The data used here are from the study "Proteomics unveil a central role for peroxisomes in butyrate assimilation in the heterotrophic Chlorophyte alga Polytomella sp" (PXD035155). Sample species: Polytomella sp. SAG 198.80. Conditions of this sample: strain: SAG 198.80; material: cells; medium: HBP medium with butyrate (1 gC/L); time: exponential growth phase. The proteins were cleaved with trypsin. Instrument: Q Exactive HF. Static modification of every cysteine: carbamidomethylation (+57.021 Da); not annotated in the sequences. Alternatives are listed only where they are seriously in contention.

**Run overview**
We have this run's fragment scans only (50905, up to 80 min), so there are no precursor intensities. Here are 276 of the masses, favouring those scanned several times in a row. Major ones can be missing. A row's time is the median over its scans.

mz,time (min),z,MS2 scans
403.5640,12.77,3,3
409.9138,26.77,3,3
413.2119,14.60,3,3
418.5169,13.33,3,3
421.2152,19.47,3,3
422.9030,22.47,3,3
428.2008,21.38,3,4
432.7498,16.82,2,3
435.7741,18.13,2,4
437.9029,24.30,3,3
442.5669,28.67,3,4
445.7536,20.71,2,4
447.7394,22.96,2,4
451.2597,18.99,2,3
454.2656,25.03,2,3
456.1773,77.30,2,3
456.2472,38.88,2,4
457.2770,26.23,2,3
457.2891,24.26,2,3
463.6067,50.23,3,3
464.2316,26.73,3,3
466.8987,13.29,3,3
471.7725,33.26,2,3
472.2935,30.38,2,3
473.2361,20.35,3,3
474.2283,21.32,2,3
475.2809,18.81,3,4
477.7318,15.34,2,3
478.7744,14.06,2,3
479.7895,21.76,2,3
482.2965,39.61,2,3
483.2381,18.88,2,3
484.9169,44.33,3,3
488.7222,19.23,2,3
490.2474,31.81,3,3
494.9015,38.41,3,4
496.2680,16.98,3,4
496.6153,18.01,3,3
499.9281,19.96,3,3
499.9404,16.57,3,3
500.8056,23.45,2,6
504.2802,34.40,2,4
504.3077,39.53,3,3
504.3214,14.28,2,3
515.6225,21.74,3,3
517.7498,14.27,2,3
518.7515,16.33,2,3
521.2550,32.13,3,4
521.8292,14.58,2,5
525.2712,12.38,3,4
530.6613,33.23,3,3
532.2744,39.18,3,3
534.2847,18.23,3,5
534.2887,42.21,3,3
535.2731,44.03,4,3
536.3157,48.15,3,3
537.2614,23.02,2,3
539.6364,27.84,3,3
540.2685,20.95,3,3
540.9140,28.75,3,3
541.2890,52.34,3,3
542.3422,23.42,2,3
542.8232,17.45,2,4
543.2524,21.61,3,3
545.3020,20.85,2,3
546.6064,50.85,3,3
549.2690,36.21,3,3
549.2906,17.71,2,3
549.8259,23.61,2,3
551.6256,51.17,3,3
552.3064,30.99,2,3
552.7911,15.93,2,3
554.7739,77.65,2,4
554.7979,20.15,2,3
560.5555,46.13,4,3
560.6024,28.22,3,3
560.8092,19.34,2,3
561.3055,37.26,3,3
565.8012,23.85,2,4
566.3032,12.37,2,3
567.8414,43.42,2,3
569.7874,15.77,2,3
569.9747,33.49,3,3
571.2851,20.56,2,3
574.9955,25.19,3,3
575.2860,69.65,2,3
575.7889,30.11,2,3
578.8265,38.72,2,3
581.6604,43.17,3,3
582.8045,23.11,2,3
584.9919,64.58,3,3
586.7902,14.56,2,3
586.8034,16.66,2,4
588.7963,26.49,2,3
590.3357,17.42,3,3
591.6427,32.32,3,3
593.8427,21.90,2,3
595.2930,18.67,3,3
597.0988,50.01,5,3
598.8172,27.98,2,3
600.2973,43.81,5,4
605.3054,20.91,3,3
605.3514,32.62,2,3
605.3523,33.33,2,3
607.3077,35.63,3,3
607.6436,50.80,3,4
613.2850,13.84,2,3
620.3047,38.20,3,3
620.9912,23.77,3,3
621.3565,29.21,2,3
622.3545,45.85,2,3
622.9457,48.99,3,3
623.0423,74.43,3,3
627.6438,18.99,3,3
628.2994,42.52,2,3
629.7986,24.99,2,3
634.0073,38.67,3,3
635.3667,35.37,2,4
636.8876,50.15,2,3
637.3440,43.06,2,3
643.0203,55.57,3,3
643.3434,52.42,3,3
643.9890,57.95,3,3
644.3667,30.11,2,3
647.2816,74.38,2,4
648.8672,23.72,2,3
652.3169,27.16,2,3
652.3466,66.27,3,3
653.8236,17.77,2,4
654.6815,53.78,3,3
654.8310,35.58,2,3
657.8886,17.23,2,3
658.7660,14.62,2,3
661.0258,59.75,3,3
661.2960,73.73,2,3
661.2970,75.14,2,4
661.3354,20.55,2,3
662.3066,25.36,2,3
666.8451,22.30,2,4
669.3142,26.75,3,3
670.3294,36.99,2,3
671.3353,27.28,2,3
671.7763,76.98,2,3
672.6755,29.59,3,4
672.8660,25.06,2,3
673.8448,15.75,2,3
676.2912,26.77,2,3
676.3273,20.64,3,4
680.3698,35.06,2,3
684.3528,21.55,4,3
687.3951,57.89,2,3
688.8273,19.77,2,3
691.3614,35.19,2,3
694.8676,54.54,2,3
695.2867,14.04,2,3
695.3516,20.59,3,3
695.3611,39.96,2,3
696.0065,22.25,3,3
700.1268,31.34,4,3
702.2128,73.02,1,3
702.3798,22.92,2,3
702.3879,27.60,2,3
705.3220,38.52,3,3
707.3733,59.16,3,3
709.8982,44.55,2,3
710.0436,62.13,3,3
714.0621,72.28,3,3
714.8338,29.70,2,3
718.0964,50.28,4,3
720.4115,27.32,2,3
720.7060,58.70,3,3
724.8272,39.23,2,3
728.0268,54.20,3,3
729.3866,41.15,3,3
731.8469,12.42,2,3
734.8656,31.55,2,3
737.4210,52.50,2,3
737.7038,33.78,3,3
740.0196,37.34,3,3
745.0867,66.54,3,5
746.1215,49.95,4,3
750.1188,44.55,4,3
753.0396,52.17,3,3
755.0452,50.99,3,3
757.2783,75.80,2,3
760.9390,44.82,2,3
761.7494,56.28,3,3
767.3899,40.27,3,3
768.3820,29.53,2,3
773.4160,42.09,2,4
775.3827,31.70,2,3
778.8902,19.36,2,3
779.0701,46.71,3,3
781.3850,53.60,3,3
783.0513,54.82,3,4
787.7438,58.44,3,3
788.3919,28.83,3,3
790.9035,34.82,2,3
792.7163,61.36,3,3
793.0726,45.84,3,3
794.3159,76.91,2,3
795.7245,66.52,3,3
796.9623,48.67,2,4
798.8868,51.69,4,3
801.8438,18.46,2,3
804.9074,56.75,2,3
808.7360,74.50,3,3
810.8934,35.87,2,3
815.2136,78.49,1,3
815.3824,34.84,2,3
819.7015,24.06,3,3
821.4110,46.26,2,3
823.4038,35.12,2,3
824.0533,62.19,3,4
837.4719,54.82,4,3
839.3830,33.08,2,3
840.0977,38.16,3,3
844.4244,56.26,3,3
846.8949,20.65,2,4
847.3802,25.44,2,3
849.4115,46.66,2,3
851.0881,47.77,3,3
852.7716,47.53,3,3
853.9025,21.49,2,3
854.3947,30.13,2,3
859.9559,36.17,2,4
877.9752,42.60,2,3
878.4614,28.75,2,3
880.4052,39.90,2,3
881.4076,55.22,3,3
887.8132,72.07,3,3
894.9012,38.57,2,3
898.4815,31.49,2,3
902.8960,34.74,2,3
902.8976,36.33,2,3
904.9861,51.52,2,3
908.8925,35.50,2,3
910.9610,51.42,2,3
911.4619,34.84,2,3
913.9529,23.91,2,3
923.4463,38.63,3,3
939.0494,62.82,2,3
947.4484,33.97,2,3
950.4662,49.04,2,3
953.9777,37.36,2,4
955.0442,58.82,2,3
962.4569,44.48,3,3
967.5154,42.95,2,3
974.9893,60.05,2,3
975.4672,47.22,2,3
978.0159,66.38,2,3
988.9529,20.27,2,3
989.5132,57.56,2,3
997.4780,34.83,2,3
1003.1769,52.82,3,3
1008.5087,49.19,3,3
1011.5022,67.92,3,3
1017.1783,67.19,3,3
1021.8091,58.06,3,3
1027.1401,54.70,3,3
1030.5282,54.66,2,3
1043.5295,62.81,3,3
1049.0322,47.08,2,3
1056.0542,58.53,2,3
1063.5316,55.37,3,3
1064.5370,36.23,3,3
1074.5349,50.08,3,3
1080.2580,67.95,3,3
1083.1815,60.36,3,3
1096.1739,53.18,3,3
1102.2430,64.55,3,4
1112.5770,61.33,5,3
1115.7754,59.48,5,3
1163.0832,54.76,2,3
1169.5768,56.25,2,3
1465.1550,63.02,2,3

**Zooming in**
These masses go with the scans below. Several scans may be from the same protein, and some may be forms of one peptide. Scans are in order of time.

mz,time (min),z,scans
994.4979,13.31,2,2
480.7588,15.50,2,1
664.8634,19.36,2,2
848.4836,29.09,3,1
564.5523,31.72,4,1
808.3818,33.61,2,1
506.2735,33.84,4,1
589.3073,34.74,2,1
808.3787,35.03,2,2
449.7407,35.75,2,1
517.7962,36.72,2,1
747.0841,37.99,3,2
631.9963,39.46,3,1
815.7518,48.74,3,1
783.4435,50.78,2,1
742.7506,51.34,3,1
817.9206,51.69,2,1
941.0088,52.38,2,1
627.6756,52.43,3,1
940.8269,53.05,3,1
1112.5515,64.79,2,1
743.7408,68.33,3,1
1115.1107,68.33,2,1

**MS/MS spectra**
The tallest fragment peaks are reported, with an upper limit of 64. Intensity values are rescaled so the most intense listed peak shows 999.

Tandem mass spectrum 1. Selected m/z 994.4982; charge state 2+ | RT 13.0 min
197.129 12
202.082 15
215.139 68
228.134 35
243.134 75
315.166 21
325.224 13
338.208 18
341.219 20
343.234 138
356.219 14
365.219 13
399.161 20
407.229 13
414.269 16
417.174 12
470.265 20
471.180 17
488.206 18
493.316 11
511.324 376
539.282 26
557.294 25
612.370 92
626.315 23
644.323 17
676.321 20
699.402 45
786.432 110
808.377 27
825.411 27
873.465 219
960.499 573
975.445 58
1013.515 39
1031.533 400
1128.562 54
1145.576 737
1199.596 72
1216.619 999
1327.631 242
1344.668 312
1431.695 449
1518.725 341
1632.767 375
Candidates, best first:
1. EIINSSQANASSSSTPAPVK: firm
Marked peaks:
1216.619  y13
1145.576  y12
960.499  y10
1431.695  y15
1031.533  y11
511.324  y5
1632.767  y17
1518.725  y16
1344.668  y14
1327.631  y14-NH3
873.465  y9
343.234  y3
786.432  y8
612.370  y6
243.134  b2
1199.596  y13-NH3
215.139  a2
1128.562  y12-NH3
699.402  y7
1013.515  y11-H2O
228.134  int. IN
825.411  b8-H2O
808.377  y17-NH3²⁺
539.282  b5-H2O
557.294  b5
626.315  b6-H2O
315.166  int. INS
470.265  b4
341.219  int. IIN
338.208  b3-H2O
644.323  b6
414.269  y4
202.082  int. NS
356.219  b3
365.219  int. PAPV
325.224  y3-H2O
417.174  int. NSSQ
197.129  int. PV

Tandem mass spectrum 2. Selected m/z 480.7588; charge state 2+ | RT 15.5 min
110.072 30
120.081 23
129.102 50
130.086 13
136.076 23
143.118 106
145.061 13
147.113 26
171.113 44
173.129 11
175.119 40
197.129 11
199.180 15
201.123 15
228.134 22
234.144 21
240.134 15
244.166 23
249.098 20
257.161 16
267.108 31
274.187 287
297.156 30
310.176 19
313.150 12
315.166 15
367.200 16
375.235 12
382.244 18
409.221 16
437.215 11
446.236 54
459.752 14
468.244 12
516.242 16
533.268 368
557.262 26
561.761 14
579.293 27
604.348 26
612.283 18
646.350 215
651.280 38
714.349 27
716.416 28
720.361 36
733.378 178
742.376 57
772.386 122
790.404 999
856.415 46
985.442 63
Candidates, best first:
1. GLGSISGDVR: firm
Marked peaks:
790.404  y8
533.268  y5
274.187  y2
646.350  y6
733.378  y7
143.118  a2
446.236  y4
171.113  b2
175.119  y1
297.156  b4-H2O
228.134  b3
516.242  y5-NH3
257.161  y2-NH3
315.166  b4
201.123  int. SI
145.061  int. GS
173.129  int. SI-CO

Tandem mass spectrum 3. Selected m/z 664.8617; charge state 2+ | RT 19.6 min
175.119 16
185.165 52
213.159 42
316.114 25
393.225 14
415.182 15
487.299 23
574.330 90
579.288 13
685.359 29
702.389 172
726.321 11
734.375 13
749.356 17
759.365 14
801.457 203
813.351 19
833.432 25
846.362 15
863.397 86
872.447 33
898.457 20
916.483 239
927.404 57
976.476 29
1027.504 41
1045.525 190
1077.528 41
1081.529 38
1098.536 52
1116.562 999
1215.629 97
Candidates, best first:
1. IVAEDVQSAIQR: firm
Marked peaks:
1116.562  y10
916.483  y8
801.457  y7
1045.525  y9
702.389  y6
1215.629  y11
574.330  y5
185.165  a2
213.159  b2
685.359  y6-NH3
316.114  int. AED
487.299  y4
175.119  y1
415.182  int. VAED

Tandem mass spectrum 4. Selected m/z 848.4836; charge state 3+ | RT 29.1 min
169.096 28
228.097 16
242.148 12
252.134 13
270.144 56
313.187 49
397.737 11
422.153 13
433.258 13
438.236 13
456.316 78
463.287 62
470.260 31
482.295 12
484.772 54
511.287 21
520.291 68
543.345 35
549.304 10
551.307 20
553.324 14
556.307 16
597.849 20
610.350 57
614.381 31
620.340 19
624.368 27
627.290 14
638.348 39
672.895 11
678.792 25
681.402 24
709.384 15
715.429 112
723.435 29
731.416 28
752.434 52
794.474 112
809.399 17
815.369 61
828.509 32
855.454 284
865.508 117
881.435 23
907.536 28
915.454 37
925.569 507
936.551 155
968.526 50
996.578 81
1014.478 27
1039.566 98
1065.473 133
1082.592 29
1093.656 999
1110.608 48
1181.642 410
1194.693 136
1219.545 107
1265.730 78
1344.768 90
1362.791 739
Candidates, best first:
1. SSAPSKPTVIAAAPATPAPITASPIVK: firm
Marked peaks:
1093.656  y11
1362.791  y14
925.569  y9
1181.642  b13
855.454  b9
936.551  y20-NH3²⁺
1194.693  y12
715.429  y7
1039.566  b11
1344.768  y14-H2O
1265.730  y13
456.316  y4
520.291  b11²⁺
463.287  y9²⁺
610.350  int. PSKPTV
270.144  int. PAT
484.772  b10²⁺
968.526  b10
313.187  int. PSK
1110.608  b12
543.345  y5
828.509  y8
470.260  int. PITAS
614.381  y6
907.536  y9-H2O
169.096  int. AP
624.368  y13-H2O²⁺
511.287  b11-H2O²⁺
597.849  y12²⁺
228.097  b3-H2O
252.134  int. PAT-H2O
482.295  int. PTVIA
672.895  y14-H2O²⁺

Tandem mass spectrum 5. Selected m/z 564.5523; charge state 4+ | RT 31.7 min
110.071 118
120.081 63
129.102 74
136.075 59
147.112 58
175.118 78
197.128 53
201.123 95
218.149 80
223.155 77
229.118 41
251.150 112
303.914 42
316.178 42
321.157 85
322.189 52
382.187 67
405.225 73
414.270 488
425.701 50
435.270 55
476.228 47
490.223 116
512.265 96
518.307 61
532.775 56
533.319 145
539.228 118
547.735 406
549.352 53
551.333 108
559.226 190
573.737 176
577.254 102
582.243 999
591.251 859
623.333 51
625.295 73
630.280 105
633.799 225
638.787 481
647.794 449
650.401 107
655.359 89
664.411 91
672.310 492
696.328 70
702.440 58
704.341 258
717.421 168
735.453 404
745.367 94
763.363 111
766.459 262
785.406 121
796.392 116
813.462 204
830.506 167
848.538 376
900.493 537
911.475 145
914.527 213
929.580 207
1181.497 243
Candidates, best first:
1. HIFNHNSEDSLLLALHPVAK: firm
Marked peaks:
582.243  b10-H2O²⁺
591.251  b10²⁺
414.270  y4
638.787  b11-H2O²⁺
647.794  b11²⁺
547.735  b9²⁺
735.453  y7
848.538  y8
704.341  b12²⁺
1181.497  b10
110.071  imm(H)
539.228  b9-NH3²⁺
490.223  b8²⁺
796.392  b14²⁺
251.150  b2
763.363  b6
551.333  y5
512.265  b4
201.123  y2-NH3
745.367  b6-H2O
664.411  y6
218.149  y2
223.155  a2
129.102  y1-H2O
405.225  int. HPVA
382.187  b6²⁺
120.081  imm(F)
147.112  y1
435.270  int. LALH
197.128  int. PV
322.189  int. ALH
425.701  b7²⁺

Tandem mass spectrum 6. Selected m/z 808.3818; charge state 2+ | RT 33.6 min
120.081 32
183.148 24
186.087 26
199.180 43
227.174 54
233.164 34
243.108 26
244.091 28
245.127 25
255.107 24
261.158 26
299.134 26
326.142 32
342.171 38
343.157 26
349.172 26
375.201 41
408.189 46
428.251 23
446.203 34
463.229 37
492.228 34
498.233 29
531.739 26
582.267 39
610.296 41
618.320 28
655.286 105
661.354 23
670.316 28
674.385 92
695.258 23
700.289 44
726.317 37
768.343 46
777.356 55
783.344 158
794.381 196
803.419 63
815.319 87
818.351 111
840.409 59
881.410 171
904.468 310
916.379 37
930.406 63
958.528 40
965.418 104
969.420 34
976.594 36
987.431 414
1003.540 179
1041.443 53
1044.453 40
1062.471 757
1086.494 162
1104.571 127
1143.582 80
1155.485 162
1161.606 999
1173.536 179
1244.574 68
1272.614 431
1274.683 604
Candidates, best first:
1. ANGTPLPFYYEDTK: firm
Marked peaks:
1062.471  y8
1272.614  y10
818.351  y6
655.286  y5
965.418  y7
815.319  int. PFYYED
408.189  int. PFY
700.289  int. PFYYE
1044.453  y8-H2O
492.228  y4
120.081  imm(F)
326.142  b4-H2O
618.320  int. PLPFY
531.739  y8²⁺
186.087  b2
243.108  b3

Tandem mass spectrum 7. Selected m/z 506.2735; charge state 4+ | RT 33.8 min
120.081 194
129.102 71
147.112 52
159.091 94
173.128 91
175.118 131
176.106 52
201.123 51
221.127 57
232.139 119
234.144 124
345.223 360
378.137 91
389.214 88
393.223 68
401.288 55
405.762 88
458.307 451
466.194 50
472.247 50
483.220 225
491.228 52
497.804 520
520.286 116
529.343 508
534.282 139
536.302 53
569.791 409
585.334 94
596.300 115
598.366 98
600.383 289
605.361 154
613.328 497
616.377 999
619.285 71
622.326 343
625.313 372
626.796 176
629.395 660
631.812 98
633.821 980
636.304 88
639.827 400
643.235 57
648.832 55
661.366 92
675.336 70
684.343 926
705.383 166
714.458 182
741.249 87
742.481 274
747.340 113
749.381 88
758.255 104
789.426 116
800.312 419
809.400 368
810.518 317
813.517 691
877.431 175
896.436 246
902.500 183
Candidates, best first:
1. KQDQIIQEHLQQWLSK: firm
Marked peaks:
613.328  b5
639.827  y10-H2O²⁺
483.220  b4-NH3
120.081  b2-H2O²⁺
902.500  y7
705.383  y11²⁺
234.144  y2
789.426  y6
520.286  y8²⁺
596.300  b5-NH3
159.091  imm(W)
585.334  a5
661.366  y5
129.102  y1-H2O
648.832  y10²⁺
147.112  y1

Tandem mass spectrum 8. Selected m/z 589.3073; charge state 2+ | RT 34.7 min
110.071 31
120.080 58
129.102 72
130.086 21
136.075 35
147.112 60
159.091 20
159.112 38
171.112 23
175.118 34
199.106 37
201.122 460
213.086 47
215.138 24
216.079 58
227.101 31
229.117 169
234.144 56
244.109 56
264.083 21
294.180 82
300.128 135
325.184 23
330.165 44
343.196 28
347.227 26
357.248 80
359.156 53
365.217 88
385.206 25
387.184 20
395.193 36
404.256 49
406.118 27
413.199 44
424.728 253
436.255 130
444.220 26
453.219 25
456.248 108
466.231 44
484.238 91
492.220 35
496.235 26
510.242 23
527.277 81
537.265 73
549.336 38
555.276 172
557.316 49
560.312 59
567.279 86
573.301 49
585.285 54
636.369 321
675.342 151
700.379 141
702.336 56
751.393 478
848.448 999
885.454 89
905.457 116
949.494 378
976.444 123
Candidates, best first:
1. DITPDSLAAFK: firm
Marked peaks:
848.448  y8
751.393  y7
201.122  a2
949.494  y9
636.369  y6
424.728  y8²⁺
555.276  int. PDSLAA
229.117  b2
436.255  y4
484.238  int. PDSLA
365.217  y3
294.180  y2
129.102  y1-H2O
147.112  y1
120.080  imm(F)
213.086  int. PD
413.199  int. PDSL
330.165  b3
549.336  y5
199.106  int. TP
343.196  int. SLAA
215.138  int. IT
171.112  int. TP-CO
130.086  y1-NH3
387.184  int. DSLA

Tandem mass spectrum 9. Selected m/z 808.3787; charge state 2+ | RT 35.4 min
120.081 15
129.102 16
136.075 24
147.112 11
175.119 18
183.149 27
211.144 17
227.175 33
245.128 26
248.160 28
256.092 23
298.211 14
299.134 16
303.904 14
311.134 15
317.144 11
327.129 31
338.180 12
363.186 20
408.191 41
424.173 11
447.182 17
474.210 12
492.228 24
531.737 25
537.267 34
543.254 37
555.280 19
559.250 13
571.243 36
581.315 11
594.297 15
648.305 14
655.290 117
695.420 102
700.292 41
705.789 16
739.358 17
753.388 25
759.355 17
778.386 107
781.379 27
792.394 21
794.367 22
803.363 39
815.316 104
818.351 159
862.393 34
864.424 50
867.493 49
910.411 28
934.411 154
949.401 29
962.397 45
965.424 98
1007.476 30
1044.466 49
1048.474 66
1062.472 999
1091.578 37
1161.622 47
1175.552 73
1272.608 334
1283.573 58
Same precursor as scan 6, but 2 min later. The peaks in common include scan 6's y4, y5, y6, y7, y8, y8²⁺ and y10.
Candidates, best first:
1. ANGTPLPFYYEDTK: good
Marked peaks:
1062.472  y8
1272.608  y10
818.351  y6
655.290  y5
815.316  int. PFYYED
965.424  y7
1175.552  y9
1044.466  y8-H2O
700.292  int. PFYYE
408.191  int. PFY
537.267  b6-NH3
327.129  b4-NH3
248.160  y2
183.149  int. PL-CO
781.379  b8-NH3
245.128  int. PF
531.737  y8²⁺
492.228  y4
136.075  imm(Y)
363.186  y3
211.144  int. PL
129.102  y1-H2O
120.081  imm(F)
474.210  y7-H2O²⁺
147.112  y1

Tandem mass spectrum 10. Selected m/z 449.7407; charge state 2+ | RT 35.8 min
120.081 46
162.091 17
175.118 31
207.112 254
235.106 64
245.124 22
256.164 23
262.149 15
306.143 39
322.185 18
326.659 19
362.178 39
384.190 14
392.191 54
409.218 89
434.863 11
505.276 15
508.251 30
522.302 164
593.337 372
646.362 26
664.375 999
Candidates, best first:
1. SFAALFSR: firm
Marked peaks:
664.375  y6
593.337  y5
207.112  a2
522.302  y4
409.218  y3
235.106  b2
392.191  y3-NH3
120.081  imm(F)
306.143  b3
175.118  y1
646.362  y6-H2O
256.164  int. AAL
245.124  y2-NH3
505.276  y4-NH3
262.149  y2

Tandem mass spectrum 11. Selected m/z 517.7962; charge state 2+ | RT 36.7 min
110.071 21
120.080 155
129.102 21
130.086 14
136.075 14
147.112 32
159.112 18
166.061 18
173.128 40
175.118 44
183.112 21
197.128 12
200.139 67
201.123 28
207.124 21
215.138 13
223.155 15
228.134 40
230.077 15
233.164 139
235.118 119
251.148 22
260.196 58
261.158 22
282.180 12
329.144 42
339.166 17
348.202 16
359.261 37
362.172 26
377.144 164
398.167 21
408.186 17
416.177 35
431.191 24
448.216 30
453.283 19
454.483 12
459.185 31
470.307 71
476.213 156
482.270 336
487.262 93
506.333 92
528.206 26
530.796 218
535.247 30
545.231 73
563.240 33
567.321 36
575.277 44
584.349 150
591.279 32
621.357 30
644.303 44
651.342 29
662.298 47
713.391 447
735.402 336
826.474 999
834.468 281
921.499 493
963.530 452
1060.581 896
Candidates, best first:
1. LSVNDFVIK: firm
Marked peaks:
921.499  y8
735.402  y6
834.468  y7
377.144  int. NDF
476.213  int. VNDF
120.080  imm(F)
506.333  y4
260.196  y2
329.144  int. VND
173.128  a2
359.261  y3
416.177  int. SVND
147.112  y1
621.357  y5
201.123  b2
362.172  int. DFV
183.112  b2-H2O
129.102  y1-H2O
130.086  y1-NH3
282.180  b3-H2O

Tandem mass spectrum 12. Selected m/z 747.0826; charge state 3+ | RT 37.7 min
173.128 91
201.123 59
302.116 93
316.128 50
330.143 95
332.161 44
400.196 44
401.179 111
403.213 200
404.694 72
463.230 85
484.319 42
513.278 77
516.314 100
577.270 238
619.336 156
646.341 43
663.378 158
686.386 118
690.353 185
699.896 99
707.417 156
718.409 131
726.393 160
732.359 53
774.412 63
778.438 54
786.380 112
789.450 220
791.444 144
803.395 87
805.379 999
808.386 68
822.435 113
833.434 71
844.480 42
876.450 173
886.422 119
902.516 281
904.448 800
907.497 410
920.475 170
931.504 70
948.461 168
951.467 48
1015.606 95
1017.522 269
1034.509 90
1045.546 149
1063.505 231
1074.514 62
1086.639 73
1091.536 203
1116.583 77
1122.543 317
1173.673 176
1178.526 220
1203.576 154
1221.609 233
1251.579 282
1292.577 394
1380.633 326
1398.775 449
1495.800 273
Candidates, best first:
1. QFAAIVNPPQSAILAVGATDKK: good
Marked peaks:
1398.775  y14
902.516  y9
789.450  y8
1173.673  y12
920.475  b9-H2O
726.393  b7-H2O
619.336  y6
718.409  y7
401.179  b4-NH3
699.896  y14²⁺
330.143  b3-NH3
1015.606  y10
513.278  b5-H2O
1086.639  y11
400.196  b4-H2O
Probable second peptide in the scan: SIMVWEIEEGNEDYAVAKR/3 at m/z 747.03, with b2 201.123, b3 332.161, y6 707.417, y7 822.435, y10 1122.543, y11 1251.579, y12 1380.633

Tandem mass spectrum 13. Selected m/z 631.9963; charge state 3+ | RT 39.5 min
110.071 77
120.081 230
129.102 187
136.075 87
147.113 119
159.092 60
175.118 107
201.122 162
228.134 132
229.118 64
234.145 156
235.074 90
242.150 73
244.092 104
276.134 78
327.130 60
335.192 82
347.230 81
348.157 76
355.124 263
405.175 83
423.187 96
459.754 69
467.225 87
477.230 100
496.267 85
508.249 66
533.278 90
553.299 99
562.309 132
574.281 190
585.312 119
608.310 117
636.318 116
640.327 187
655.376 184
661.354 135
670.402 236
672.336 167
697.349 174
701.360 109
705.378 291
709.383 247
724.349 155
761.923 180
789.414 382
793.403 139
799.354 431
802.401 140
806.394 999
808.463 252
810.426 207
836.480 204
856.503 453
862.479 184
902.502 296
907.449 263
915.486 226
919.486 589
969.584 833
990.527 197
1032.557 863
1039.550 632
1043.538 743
Relative to scan 7, this peptide measures about 128.10 Da lighter. The peaks in common include scan 7's y1, y2, y5, y6, y7 and y11²⁺.
Candidates, best first:
1. QDQIIQEHLQQWLSK: firm
Marked peaks:
1039.550  y8
789.414  y6
902.502  y7
705.378  y11²⁺
355.124  b3-NH3
129.102  y1-H2O
640.327  y10-NH3²⁺
761.923  y12²⁺
672.336  b11-H2O²⁺
234.145  y2
661.354  y5
147.113  y1
608.310  b10-H2O²⁺
244.092  b2
467.225  b4-H2O
347.230  y3
110.071  imm(H)
508.249  int. IQEH
159.092  imm(W)

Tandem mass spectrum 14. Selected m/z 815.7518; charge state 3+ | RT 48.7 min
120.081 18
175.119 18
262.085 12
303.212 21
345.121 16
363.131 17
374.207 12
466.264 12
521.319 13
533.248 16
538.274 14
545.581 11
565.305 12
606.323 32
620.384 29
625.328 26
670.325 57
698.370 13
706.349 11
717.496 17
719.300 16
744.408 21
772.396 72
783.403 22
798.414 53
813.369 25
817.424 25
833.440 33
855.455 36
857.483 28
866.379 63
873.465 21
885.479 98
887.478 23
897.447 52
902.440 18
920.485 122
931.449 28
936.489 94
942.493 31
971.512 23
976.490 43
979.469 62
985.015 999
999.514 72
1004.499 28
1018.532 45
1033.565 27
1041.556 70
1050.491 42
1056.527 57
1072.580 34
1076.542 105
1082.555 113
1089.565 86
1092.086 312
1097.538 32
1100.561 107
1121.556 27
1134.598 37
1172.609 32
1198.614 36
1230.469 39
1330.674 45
Candidates, best first:
1. LRPEEFIGGTFTISNLGM[+15.9949]YGVK: firm
Marked peaks:
920.485  y9-CH4SO
1082.555  b10-H2O
1100.561  b10
885.479  b7
999.514  b9
772.396  b6
670.325  y6
897.447  y8
1330.674  b12-H2O
1198.614  y11
1072.580  a10
606.323  y6-CH4SO
942.493  b8
857.483  a7
1033.565  y10-CH4SO
625.328  b5
783.403  y7
120.081  imm(F)
175.119  b3-H2O²⁺
466.264  y4

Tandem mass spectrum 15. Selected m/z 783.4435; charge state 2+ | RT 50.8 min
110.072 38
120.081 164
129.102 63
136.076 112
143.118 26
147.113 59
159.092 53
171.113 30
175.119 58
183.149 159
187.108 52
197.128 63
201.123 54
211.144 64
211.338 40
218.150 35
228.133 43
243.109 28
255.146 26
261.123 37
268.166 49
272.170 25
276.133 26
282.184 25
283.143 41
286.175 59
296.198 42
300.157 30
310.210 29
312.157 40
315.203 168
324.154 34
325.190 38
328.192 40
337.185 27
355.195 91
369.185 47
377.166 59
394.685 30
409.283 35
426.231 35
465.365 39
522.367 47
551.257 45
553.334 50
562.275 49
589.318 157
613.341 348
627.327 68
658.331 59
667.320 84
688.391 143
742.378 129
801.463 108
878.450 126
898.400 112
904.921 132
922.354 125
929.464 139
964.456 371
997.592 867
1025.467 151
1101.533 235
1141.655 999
Candidates, best first:
1. DVPIGSPVLVLVDDK: firm
Marked peaks:
1141.655  y11
997.592  y9
589.318  y5
688.391  y6
801.463  y7
355.195  int. PIGS
129.102  y1-H2O
377.166  y3
147.113  y1
187.108  a2
268.166  int. PIG
522.367  int. PVLVL
312.157  b3
409.283  int. PVLV
310.210  int. VPI

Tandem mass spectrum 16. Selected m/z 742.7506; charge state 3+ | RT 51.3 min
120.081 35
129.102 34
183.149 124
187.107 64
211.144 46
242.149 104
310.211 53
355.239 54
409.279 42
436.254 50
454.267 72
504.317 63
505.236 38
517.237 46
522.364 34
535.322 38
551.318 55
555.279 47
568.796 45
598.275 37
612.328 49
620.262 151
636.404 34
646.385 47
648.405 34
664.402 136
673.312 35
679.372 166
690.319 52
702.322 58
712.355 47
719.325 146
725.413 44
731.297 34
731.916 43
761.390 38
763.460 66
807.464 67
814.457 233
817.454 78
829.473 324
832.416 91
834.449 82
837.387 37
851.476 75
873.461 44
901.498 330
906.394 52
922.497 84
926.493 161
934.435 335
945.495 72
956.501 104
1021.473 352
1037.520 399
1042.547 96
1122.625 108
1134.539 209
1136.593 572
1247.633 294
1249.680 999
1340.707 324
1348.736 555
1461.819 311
Compared with scan 15, the neutral mass is about 660.36 Da heavier. Moved by the same mass: scan 15's y1 to 807.464 (y8 here), y3 to 1037.520 (y10 here), y5 to 1249.680 (y12 here), y6 to 1348.736 (y13 here), y7 to 1461.819 (y14 here).
Candidates, best first:
1. DVPIGSPVLVLVDDKGSVAAFK: firm
Marked peaks:
1249.680  y12
1136.593  y11
1348.736  y13
1037.520  y10
901.498  y18²⁺
829.473  y16²⁺
1461.819  y14
679.372  y7
183.149  int. PI-CO
242.149  int. VAA
922.497  y9
807.464  y8
187.107  a2
551.318  int. PIGSPV
310.211  int. VPI
436.254  y4
211.144  int. PI
568.796  y11²⁺
409.279  int. PVLV
535.322  y5
120.081  imm(F)
129.102  y1-H2O
522.364  int. PVLVL

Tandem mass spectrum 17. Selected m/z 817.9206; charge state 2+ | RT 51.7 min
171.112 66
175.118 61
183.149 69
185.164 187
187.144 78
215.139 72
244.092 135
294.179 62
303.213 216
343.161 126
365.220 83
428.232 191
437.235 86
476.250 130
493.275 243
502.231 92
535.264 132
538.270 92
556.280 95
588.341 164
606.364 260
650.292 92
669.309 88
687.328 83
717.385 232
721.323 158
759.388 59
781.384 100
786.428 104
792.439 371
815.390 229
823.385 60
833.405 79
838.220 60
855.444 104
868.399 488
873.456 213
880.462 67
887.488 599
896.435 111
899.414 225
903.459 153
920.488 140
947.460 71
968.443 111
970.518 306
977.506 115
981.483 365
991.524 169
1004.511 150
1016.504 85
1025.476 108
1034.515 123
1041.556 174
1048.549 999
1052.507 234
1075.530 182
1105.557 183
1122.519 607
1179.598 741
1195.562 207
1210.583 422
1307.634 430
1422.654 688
Candidates, best first:
1. VIDGAMGAQWLQAFK: firm
Marked peaks:
1048.549  y9
1179.598  y10
1307.634  y12
792.439  y6
606.364  y5
493.275  y4
185.164  a2
991.524  y8
903.459  y7-NH3
920.488  y7
244.092  int. DGA
476.250  y4-NH3
365.220  y3
294.179  y2
759.388  y14-H2O²⁺

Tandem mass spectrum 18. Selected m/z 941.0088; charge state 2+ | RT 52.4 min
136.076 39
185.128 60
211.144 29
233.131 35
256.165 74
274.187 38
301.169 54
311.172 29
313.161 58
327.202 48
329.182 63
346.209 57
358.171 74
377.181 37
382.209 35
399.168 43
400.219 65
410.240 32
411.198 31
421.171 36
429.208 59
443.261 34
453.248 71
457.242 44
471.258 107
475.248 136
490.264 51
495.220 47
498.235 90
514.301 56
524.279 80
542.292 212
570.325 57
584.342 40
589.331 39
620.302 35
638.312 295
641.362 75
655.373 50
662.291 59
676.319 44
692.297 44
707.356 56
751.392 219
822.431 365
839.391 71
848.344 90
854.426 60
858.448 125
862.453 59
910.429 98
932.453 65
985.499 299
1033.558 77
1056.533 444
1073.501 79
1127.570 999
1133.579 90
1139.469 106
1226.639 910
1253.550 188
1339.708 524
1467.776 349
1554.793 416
Candidates, best first:
1. IAAASGALVAAYALYEQAK: firm
Marked peaks:
1127.570  y10
1226.639  y11
1339.708  y12
1056.533  y9
1554.793  y15
822.431  y7
1467.776  y14
985.499  y8
638.312  y5
751.392  y6
542.292  b7
475.248  y4
471.258  b6
524.279  b7-H2O
256.165  b3
453.248  b6-H2O
329.182  y3-NH3
185.128  b2
346.209  y3
655.373  b8
327.202  b4
457.242  y4-H2O
136.076  imm(Y)
377.181  int. AAYA
421.171  int. YEQ
620.302  y5-H2O
443.261  a6

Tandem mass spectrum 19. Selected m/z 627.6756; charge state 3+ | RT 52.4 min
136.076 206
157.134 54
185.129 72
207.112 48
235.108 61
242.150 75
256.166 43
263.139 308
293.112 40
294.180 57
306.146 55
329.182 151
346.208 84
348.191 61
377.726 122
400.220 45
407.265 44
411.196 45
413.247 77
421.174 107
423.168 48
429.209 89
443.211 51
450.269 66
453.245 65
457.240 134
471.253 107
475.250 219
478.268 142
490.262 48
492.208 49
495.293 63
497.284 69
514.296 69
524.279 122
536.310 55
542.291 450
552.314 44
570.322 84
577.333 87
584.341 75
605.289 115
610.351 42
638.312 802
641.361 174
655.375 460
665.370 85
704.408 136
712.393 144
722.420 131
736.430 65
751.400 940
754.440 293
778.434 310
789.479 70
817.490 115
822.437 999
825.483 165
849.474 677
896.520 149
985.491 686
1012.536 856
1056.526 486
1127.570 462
The same neutral mass as scan 18, in a different charge state and at about the same time. Recurring here: scan 18's y3, y4, y5, y6, y7, y8, y9 and y10.
Candidates, best first:
1. IAAASGALVAAYALYEQAK: firm
Marked peaks:
822.437  y7
751.400  y6
638.312  y5
985.491  y8
1056.526  y9
1127.570  y10
655.375  b8
542.291  b7
754.440  b9
475.250  y4
136.076  imm(Y)
825.483  b10
329.182  y3-NH3
896.520  b11
457.240  y4-H2O
524.279  b7-H2O
471.253  b6
421.174  int. YEQ
346.208  y3
242.150  int. GAL
185.129  b2
514.296  a7
453.245  b6-H2O
736.430  b9-H2O
348.191  int. YAL
235.108  int. AY
306.146  int. AAY
157.134  a2
492.208  int. YEQA
207.112  int. AY-CO
256.166  b3
293.112  int. YE

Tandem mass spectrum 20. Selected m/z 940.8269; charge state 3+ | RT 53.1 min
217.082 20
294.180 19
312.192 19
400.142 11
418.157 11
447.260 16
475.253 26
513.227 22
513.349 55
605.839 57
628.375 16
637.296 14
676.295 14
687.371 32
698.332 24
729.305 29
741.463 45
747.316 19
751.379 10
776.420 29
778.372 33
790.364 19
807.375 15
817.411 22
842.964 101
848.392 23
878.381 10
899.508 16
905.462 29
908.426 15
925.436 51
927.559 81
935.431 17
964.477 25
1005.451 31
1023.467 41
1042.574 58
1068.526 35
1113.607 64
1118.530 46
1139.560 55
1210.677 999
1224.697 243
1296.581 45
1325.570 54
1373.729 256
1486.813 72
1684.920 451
Candidates, best first:
1. SEISDNTIYLPTLYPADSVLDIKPR: firm
Marked peaks:
1210.677  y11
1684.920  y15
1373.729  y12
842.964  y15²⁺
927.559  y8
1486.813  y13
1113.607  y10
1042.574  y9
605.839  y11²⁺
513.349  y4
1118.530  b10-H2O
741.463  y6
1023.467  b9
687.371  y12²⁺
1005.451  b9-H2O
729.305  b7-H2O
475.253  int. YLPT
217.082  b2
312.192  int. LPT
747.316  b7
294.180  int. LPT-H2O
628.375  y5
899.508  y16²⁺
418.157  int. SDNT

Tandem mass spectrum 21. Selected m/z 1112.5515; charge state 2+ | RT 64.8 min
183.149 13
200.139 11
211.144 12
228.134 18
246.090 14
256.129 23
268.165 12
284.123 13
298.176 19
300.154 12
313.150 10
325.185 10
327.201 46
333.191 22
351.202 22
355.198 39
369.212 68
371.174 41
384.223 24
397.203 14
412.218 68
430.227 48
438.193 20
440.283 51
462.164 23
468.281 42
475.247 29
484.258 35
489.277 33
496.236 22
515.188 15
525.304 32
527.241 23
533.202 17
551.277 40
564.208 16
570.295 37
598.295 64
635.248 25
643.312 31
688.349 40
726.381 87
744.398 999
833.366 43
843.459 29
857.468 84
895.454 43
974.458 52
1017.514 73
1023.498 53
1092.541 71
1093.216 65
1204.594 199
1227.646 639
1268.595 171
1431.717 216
Candidates, best first:
1. NMTDAFLGFPLCIPGTGVWK: good
Marked peaks:
744.398  y7
1227.646  y11
1431.717  y13
726.381  y7-H2O
1017.514  y9
369.212  int. IPGT
412.218  int. PGTGV
598.295  int. PGTGVW
371.174  int. PLC
484.258  int. PLCI
489.277  y4
462.164  b4
256.129  int. PGT
333.191  y2
533.202  b5
515.188  b5-H2O
246.090  b2
183.149  int. PL-CO
268.165  int. IPG
211.144  int. PL
313.150  int. PGTG

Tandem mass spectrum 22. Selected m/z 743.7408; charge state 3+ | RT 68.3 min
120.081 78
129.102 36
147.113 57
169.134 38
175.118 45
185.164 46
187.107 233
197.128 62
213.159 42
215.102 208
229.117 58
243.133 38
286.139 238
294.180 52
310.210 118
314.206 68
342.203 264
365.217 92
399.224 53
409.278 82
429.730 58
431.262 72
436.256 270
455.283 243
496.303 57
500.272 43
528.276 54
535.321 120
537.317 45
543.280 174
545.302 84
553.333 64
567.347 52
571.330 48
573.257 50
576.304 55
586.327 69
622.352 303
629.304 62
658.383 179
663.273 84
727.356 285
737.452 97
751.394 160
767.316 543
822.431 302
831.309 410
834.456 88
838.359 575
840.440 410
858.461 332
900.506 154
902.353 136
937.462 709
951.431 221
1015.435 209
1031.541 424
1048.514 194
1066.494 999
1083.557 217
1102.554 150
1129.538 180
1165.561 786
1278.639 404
Candidates, best first:
1. DVALGSPVLVLVEDAESVAAFK: firm
Marked peaks:
1066.494  y10
1165.561  y11
937.462  y9
1278.639  y12
622.352  y6
822.431  y8
436.256  y4
342.203  int. LVE
286.139  b3
187.107  a2
215.102  b2
543.280  b6
751.394  y7
535.321  y5
310.210  int. PVL
365.217  y3
834.456  b9-H2O
409.278  int. PVLV
120.081  imm(F)
197.128  int. PV
229.117  int. VE
147.113  y1
399.224  b4
294.180  y2
185.164  int. VL-CO
213.159  int. VL
169.134  int. PV-CO
129.102  y1-H2O

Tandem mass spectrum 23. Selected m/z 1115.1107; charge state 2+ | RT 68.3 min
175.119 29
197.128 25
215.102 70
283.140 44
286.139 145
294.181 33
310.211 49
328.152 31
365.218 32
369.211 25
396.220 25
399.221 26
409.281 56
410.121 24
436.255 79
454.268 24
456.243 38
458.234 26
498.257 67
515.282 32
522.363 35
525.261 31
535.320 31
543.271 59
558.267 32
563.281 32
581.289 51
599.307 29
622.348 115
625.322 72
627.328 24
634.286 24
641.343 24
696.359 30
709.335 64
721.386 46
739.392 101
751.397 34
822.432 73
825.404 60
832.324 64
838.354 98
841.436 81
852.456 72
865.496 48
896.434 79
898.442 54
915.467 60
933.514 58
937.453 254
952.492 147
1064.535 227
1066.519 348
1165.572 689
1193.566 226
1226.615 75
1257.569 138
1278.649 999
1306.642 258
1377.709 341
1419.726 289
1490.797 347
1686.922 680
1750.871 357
The same neutral mass as scan 22, in a different charge state and at about the same time. The peaks in common include scan 22's y4, y5, y6, y7, y8, y9, y11 and y12.
Candidates, best first:
1. DVALGSPVLVLVEDAESVAAFK: good
Marked peaks:
1278.649  y12
1165.572  y11
1686.922  y16
1066.519  y10
1490.797  y14
1377.709  y13
937.453  y9
286.139  b3
622.348  y6
739.392  b8
436.255  y4
822.432  y8
215.102  b2
543.271  b6
409.281  int. PVLV
310.211  int. PVL
721.386  b8-H2O
456.243  b5
522.363  int. PVLVL
751.397  y7
294.181  y2
515.282  a6
365.218  y3
525.261  b6-H2O
535.320  y5
399.221  b4
197.128  int. PV

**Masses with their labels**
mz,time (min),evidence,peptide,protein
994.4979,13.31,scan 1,EIINSSQANASSSSTPAPVK,Acetyltransferase component of pyruvate dehydrogenase complex (A0A7S0YMC2)
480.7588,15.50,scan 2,GLGSISGDVR,Acetyltransferase component of pyruvate dehydrogenase complex (A0A7S0YMC2)
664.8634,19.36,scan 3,IVAEDVQSAIQR,Acetyltransferase component of pyruvate dehydrogenase complex (A0A7S0YMC2)
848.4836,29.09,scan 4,SSAPSKPTVIAAAPATPAPITASPIVK,Acetyltransferase component of pyruvate dehydrogenase complex (A0A7S0YMC2)
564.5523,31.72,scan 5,HIFNHNSEDSLLLALHPVAK,C-22 sterol desaturase (A0A7S0V0I1)
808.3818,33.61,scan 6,ANGTPLPFYYEDTK,C-22 sterol desaturase (A0A7S0V0I1)
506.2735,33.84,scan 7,KQDQIIQEHLQQWLSK,C-22 sterol desaturase (A0A7S0V0I1)
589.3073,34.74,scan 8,DITPDSLAAFK,Acetyltransferase component of pyruvate dehydrogenase complex (A0A7S0YMC2)
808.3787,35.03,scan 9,ANGTPLPFYYEDTK,C-22 sterol desaturase (A0A7S0V0I1)
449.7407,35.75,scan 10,SFAALFSR,C-22 sterol desaturase (A0A7S0V0I1)
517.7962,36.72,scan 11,LSVNDFVIK,Acetyltransferase component of pyruvate dehydrogenase complex (A0A7S0YMC2)
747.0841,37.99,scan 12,QFAAIVNPPQSAILAVGATDKK,Acetyltransferase component of pyruvate dehydrogenase complex (A0A7S0YMC2)
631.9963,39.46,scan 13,QDQIIQEHLQQWLSK,C-22 sterol desaturase (A0A7S0V0I1)
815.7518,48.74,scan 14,LRPEEFIGGTFTISNLGM[+15.9949]YGVK,Acetyltransferase component of pyruvate dehydrogenase complex (A0A7S0YMC2)
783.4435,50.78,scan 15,DVPIGSPVLVLVDDK,Acetyltransferase component of pyruvate dehydrogenase complex (A0A7S0YMC2)
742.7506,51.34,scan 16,DVPIGSPVLVLVDDKGSVAAFK,Acetyltransferase component of pyruvate dehydrogenase complex (A0A7S0YMC2)
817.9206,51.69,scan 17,VIDGAMGAQWLQAFK,Acetyltransferase component of pyruvate dehydrogenase complex (A0A7S0YMC2)
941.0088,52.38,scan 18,IAAASGALVAAYALYEQAK,C-22 sterol desaturase (A0A7S0V0I1)
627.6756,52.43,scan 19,IAAASGALVAAYALYEQAK,C-22 sterol desaturase (A0A7S0V0I1)
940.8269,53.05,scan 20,SEISDNTIYLPTLYPADSVLDIKPR,C-22 sterol desaturase (A0A7S0V0I1)
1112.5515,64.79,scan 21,NMTDAFLGFPLCIPGTGVWK,C-22 sterol desaturase (A0A7S0V0I1)
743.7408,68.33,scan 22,DVALGSPVLVLVEDAESVAAFK,Acetyltransferase component of pyruvate dehydrogenase complex (A0A7S0YMC2)
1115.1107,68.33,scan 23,DVALGSPVLVLVEDAESVAAFK,Acetyltransferase component of pyruvate dehydrogenase complex (A0A7S0YMC2)

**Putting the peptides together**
- Scans 1, 2, 3, 4, 8, 11, 12, 14, 15, 16, 17, 22 and 23: 12 peptides of Acetyltransferase component of pyruvate dehydrogenase complex (PPAR00522_LOCUS18700, A0A7S0YMC2, Polytomella parva). These scans cover residues 112-133, 230-289, 331-342, 416-444, 495-504, 515-558 and 585-599 of its 610 residues.
- Scans 5, 6, 7, 9, 10, 13, 18, 19, 20 and 21: 8 peptides of C-22 sterol desaturase (PPAR00522_LOCUS12747, A0A7S0V0I1, Polytomella parva). These scans cover residues 37-55, 124-143, 165-172, 181-196, 238-257, 306-319 and 496-520 of its 528 residues.